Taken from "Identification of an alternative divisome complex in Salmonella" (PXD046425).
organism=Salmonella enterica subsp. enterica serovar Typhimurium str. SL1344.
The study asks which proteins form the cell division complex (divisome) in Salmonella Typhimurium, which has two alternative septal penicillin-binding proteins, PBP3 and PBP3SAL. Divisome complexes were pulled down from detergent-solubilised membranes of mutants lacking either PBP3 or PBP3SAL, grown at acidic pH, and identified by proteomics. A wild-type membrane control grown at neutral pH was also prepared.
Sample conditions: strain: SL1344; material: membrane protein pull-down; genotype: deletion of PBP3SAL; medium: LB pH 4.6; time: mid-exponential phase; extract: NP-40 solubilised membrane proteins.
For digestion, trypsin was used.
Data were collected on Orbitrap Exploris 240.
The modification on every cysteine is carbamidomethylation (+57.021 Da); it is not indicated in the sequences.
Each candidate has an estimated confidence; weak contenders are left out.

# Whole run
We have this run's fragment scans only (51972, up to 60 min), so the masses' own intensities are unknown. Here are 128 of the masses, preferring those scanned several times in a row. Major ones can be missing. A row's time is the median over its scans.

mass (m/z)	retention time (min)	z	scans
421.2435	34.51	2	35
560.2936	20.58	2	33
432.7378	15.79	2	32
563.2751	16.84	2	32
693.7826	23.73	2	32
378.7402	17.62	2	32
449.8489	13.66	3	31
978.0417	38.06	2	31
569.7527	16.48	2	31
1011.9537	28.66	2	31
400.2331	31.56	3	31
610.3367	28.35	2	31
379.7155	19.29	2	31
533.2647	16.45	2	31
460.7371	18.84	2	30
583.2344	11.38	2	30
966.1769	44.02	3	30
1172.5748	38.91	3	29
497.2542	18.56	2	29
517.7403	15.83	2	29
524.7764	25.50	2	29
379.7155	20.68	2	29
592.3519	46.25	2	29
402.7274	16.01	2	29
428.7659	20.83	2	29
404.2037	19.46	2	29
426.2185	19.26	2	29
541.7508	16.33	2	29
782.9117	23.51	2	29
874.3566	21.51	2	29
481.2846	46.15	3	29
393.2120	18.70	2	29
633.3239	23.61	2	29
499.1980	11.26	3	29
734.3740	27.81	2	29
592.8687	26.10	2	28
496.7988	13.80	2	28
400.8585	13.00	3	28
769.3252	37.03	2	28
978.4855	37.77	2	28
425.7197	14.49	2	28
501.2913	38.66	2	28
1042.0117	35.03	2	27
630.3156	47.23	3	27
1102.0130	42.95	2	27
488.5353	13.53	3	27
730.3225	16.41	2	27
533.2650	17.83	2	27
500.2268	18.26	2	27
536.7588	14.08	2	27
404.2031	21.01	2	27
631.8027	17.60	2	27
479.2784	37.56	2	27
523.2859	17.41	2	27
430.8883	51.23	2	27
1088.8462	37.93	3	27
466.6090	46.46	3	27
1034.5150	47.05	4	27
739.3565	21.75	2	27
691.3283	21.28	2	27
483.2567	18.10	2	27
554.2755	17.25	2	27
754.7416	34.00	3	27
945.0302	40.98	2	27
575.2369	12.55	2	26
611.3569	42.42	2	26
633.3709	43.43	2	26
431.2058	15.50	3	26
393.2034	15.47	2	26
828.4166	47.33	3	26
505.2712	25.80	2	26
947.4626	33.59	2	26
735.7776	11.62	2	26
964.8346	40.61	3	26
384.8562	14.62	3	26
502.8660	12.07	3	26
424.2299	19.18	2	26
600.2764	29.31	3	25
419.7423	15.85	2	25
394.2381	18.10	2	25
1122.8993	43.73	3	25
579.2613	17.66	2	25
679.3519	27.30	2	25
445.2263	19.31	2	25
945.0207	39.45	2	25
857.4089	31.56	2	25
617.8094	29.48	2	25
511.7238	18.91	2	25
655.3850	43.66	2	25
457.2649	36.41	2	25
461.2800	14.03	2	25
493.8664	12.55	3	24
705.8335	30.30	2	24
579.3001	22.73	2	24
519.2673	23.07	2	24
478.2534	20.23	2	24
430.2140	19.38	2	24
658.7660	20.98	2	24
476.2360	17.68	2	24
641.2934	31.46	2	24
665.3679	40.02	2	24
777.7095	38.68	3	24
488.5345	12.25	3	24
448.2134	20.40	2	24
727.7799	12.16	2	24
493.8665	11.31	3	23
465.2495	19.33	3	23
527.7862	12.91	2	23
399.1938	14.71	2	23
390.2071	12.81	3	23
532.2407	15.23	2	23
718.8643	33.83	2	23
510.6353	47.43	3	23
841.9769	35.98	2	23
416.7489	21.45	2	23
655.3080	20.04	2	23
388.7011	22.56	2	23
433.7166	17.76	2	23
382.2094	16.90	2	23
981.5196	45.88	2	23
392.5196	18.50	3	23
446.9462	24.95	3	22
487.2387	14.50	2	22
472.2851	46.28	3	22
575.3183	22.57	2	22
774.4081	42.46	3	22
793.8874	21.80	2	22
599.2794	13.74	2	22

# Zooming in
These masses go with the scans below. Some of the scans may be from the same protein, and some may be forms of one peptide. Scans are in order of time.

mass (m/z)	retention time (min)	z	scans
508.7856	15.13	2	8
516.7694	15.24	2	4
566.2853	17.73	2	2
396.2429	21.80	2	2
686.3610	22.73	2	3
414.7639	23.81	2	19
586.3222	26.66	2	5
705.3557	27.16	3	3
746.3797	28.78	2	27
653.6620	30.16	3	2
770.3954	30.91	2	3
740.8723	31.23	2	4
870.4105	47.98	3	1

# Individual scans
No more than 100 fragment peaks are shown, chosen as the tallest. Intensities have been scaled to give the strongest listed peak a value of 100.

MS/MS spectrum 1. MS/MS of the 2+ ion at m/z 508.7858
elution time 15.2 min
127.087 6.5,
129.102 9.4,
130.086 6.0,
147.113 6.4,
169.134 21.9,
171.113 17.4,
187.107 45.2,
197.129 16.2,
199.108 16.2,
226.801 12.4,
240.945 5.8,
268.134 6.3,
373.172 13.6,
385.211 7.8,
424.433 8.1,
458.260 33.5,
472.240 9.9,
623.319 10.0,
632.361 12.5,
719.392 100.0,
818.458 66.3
Ions assigned: none
ID: no confident match

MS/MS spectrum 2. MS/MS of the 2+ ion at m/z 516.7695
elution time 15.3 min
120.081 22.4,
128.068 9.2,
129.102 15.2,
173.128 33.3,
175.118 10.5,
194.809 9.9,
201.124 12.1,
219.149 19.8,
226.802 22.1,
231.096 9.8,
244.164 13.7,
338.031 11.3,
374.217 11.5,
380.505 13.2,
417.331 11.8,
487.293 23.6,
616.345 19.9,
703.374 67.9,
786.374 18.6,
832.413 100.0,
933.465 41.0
Ions assigned: a_2 173.128, y_1 175.118, b_2 201.124, int TE 231.096, y_3 374.217, y_4 487.293, y_5 616.345, y_6 703.374, y_7 832.413, y_8 933.465
ID: VTESELAQR (confidence 0.99)
From: CDP-diacylglycerol pyrophosphatase (cdh, P26219)

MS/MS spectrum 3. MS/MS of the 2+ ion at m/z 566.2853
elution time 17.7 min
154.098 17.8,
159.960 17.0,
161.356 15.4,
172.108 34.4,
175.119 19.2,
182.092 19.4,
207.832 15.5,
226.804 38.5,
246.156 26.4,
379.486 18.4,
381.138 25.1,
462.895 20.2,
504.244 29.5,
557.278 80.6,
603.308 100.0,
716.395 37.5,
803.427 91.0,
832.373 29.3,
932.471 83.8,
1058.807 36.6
Ions assigned: a_2 172.108, y_1 175.119, b_2-H2O 182.092, y_2 246.156, y_4 504.244, precursor-H2O++ 557.278, y_5 603.308, y_6 716.395, y_7 803.427, y_8 932.471
ID: QAESIVEEAR (confidence 0.99)
From: Chaperone SurA (surA, Q7CR87)

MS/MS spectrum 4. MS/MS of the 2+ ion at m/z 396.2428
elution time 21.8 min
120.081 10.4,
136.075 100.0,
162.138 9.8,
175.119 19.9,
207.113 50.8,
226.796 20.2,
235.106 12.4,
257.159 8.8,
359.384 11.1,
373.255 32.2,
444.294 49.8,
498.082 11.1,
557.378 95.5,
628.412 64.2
Ions assigned: Y immonium 136.075, y_1 175.119, a_2 207.113, b_2 235.106, y_2-NH3 257.159, y_3 373.255, y_4 444.294, y_5 557.378, y_6 628.412
ID: YALAVVR (confidence 0.99)
From: CDP-diacylglycerol pyrophosphatase (cdh, P26219)

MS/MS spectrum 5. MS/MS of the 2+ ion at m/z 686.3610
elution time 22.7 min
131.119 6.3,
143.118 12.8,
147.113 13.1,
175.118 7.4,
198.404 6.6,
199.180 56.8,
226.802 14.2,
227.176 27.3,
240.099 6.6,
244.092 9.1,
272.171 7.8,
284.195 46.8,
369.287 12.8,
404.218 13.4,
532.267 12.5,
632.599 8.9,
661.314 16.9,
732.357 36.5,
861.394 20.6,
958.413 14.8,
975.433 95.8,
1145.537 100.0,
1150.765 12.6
Ions assigned: none
ID: no peptide assigned

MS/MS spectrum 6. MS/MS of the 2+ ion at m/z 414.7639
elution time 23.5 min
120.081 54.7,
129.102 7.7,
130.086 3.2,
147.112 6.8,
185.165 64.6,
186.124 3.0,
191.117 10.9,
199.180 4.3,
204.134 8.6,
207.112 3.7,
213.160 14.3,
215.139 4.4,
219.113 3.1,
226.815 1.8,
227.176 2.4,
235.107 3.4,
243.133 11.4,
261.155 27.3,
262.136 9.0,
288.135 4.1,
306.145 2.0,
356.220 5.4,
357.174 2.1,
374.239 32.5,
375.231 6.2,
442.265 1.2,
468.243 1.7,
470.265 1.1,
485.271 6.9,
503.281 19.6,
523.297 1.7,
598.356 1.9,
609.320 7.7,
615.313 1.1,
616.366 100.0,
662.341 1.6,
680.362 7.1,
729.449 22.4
Ions assigned: y_1-H2O 129.102, y_1-NH3 130.086, y_1 147.112, a_2 185.165, int LL-CO 199.180, b_2 213.160, int LE-CO 215.139, int LL 227.176, int LE 243.133, y_6-H2O++ 356.220, int LEN 357.174, y_3 374.239, y_4-H2O 485.271, y_4 503.281, y_5-H2O 598.356, y_5 616.366, y_6 729.449
ID: VLLENIK (confidence 0.98)
From: Carboxymuconolactone decarboxylase family protein (GDM15_05560, A0A3V5QCF6)

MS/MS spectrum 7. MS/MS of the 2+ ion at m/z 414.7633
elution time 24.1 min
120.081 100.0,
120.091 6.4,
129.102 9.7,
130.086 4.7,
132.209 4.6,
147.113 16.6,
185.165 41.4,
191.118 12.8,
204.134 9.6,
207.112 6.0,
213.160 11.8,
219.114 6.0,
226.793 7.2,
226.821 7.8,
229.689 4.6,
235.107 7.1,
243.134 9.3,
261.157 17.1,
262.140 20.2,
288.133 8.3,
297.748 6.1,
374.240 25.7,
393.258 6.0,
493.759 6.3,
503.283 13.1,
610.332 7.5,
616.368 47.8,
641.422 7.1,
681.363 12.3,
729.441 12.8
The same precursor as scan 6. Shared peaks include that scan's b_2, y_1, y_3, y_4 and y_5.
Ions assigned: y_1-H2O 129.102, y_1-NH3 130.086, y_1 147.113, a_2 185.165, b_2 213.160, y_3 374.240, y_4 503.283, y_5 616.368
ID: VLLENIK (confidence 0.98)
From: Carboxymuconolactone decarboxylase family protein (GDM15_05560, A0A3V5QCF6)

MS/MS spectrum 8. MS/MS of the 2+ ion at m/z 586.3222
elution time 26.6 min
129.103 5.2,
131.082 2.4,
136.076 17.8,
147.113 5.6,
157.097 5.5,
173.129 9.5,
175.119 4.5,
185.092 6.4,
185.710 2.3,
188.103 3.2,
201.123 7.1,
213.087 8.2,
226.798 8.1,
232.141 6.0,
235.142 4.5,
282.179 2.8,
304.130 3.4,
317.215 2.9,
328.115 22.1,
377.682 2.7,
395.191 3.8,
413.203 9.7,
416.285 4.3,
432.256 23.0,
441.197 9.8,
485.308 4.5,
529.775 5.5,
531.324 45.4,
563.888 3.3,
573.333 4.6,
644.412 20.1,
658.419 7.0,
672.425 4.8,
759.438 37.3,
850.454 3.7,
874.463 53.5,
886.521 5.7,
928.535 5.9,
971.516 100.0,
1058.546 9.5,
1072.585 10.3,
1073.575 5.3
Ions assigned: int VG-CO 129.103, int VG 157.097, a_2 173.129, y_1 175.119, int SP 185.092, b_2 201.123, int PD 213.087, y_2 232.141, int PDD 328.115, b_4-H2O 395.191, b_4 413.203, y_4 432.256, int PDDI 441.197, y_10++ 529.775, y_5 531.324, y_6 644.412, y_7 759.438, y_8 874.463, y_9 971.516, y_10 1058.546
ID: ISPDDIVTVGR (confidence 0.99)
From: D-alanyl-D-alanine carboxypeptidase DacD (dacD, P37604)

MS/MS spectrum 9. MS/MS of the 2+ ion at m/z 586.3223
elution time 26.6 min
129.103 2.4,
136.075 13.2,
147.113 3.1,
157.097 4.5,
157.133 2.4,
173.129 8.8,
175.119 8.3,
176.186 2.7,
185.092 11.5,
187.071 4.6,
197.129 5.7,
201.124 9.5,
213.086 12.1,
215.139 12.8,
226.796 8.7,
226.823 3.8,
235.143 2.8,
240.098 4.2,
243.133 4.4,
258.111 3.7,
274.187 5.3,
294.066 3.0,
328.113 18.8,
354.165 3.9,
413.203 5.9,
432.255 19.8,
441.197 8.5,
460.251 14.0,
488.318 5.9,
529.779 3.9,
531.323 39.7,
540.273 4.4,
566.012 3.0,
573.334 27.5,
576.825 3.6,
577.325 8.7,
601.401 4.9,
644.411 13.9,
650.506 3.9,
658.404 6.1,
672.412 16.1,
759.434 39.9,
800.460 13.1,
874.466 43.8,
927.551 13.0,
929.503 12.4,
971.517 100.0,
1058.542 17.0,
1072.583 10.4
The same precursor as scan 8 and at about the same time. Shared peaks include that scan's y_4, y_5, y_6, y_7, y_8, y_9, y_10 and y_10++.
Ions assigned: int VG-CO 129.103, int VG 157.097, a_2 173.129, y_1 175.119, int SP 185.092, b_2 201.124, int PD 213.086, int PDD 328.113, b_4 413.203, y_4 432.255, int PDDI 441.197, y_10++ 529.779, y_5 531.323, precursor-H2O++ 577.325, y_6 644.411, y_7 759.434, y_8 874.466, y_9 971.517, y_10 1058.542
ID: ISPDDIVTVGR (confidence 0.99)
From: D-alanyl-D-alanine carboxypeptidase DacD (dacD, P37604)

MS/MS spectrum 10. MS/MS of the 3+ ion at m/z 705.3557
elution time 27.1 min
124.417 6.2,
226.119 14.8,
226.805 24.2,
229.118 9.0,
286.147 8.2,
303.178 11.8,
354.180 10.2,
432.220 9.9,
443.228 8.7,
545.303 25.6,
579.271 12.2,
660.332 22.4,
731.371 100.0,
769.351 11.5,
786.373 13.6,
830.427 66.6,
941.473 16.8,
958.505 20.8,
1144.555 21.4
Ions assigned: b_3-H2O 226.119, int LD 229.118, y_2-NH3 286.147, y_2 303.178, b_5-H2O 354.180, y_3 432.220, b_6 443.228, y_4 545.303, y_5 660.332, y_6 731.371, b_10-NH3 769.351, b_10 786.373, y_7 830.427, y_8-NH3 941.473, y_8 958.505, y_10 1144.555
ID: AATAGAANSAALDAQVADIEQR (confidence 0.90)
From: Fumarate reductase flavoprotein subunit (G1X19_07760, A0A718W624)

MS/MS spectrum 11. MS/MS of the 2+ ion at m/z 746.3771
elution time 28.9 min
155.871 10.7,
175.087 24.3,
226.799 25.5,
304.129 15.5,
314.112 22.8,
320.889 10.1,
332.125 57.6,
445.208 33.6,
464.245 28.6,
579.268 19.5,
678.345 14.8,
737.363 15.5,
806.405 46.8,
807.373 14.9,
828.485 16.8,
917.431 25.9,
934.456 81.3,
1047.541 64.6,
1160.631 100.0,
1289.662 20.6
Ions assigned: none
ID: no confident match

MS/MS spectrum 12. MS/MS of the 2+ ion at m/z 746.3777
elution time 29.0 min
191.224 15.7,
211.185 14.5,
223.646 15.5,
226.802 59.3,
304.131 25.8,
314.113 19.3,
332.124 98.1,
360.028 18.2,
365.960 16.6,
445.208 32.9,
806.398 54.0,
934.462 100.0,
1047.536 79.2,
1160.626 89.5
Ions assigned: none
ID: no peptide assigned

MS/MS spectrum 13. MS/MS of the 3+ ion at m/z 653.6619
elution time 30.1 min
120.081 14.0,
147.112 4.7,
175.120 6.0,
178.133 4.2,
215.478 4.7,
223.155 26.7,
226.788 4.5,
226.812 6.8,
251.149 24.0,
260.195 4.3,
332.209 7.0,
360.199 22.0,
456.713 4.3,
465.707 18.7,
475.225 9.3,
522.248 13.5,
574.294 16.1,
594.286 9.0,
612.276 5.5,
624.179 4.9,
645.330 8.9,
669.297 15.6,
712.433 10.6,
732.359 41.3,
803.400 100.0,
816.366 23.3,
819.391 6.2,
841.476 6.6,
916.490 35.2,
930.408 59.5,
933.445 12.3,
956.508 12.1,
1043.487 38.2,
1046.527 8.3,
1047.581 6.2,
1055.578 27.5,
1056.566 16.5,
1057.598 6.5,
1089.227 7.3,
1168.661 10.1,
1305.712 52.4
Ions assigned: F immonium 120.081, y_1 175.120, y_3 360.199, b_10++ 465.707, y_4 475.225, b_11++ 522.248, y_5 574.294, b_7 612.276, y_6 645.330, b_8 669.297, y_7 732.359, y_8 803.400, b_9 816.366, y_9 916.490, b_10 930.408, b_11 1043.487
ID: TGHTSGAGFNLIASAVDGQR (confidence 0.99)
From: D-alanyl-D-alanine carboxypeptidase DacD (dacD, P37604)
Probable co-eluting peptide: HLVDEPQNLIK [z=2] - y_1 147.112, b_2 251.149, y_2 260.195, b_5 594.286, y_6 712.433, y_7 841.476, b_8 933.445, y_8 956.508, b_9 1046.527, y_9 1055.578, y_10 1168.661

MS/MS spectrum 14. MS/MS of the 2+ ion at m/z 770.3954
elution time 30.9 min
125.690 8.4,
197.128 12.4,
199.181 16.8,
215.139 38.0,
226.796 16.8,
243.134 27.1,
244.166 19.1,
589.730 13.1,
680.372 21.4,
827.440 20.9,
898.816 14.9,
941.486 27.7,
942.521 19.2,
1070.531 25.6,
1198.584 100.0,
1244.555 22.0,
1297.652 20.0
Ions assigned: a_2 215.139, b_2 243.134, y_6 680.372, y_7 827.440, y_8 941.486, y_9 1070.531, y_11 1198.584, y_12 1297.652
ID: ELVGAENFYTGIAR (confidence 0.90)
From: NADH-quinone oxidoreductase subunit G (nuoG, P0A1Y4)

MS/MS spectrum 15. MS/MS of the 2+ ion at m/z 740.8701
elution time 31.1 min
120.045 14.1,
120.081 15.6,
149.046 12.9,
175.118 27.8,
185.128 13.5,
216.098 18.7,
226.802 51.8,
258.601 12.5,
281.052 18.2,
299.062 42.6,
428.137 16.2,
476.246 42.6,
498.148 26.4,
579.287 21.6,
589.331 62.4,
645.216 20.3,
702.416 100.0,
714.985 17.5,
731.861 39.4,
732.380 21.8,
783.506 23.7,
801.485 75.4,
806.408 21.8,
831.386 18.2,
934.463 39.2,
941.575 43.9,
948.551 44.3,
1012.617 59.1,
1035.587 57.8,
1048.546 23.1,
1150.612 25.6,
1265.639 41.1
Ions assigned: F immonium 120.081, y_1 175.118, int LA 185.128, b_2 216.098, b_4-H2O 428.137, y_4 476.246, y_5 589.331, y_6 702.416, precursor-H2O++ 731.861, y_7 801.485, y_8 948.551, y_9 1035.587, y_10 1150.612, y_11 1265.639
ID: QSDDSFVLLATER (confidence 0.99)
From: CDP-diacylglycerol pyrophosphatase (cdh, P26219)

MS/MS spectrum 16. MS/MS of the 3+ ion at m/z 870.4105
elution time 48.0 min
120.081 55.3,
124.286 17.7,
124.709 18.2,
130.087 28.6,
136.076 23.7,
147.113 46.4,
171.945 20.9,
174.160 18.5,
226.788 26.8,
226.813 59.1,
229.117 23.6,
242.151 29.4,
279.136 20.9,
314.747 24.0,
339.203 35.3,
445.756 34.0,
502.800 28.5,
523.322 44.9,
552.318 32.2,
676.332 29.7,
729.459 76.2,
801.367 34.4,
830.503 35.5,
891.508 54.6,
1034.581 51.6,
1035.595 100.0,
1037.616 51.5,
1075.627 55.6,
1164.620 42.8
Ions assigned: none
ID: unknown

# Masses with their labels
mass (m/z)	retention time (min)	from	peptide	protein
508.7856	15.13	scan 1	unlabelled	-
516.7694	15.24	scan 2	VTESELAQR	cdh
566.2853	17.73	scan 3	QAESIVEEAR	surA
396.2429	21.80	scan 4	YALAVVR	cdh
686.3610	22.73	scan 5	unlabelled	-
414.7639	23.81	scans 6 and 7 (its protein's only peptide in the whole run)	VLLENIK	Carboxymuconolactone decarboxylase family protein (A0A3V5QCF6) (rests on one peptide)
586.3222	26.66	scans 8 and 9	ISPDDIVTVGR	dacD
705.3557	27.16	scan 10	AATAGAANSAALDAQVADIEQR	Fumarate reductase flavoprotein subunit (A0A718W624)
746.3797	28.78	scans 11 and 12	unlabelled	-
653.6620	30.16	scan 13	TGHTSGAGFNLIASAVDGQR	dacD
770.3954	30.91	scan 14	ELVGAENFYTGIAR	nuoG
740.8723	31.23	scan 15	QSDDSFVLLATER	cdh
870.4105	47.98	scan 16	unlabelled	-

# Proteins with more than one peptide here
- Scans 2, 4 and 15: 3 peptides of CDP-diacylglycerol pyrophosphatase (cdh, P26219). These scans cover residues 180-188 and 208-227 of its 251 residues.
- Scans 8, 9 and 13: 2 peptides of D-alanyl-D-alanine carboxypeptidase DacD (dacD, P37604). These scans cover residues 84-94 and 235-254 of its 390 residues.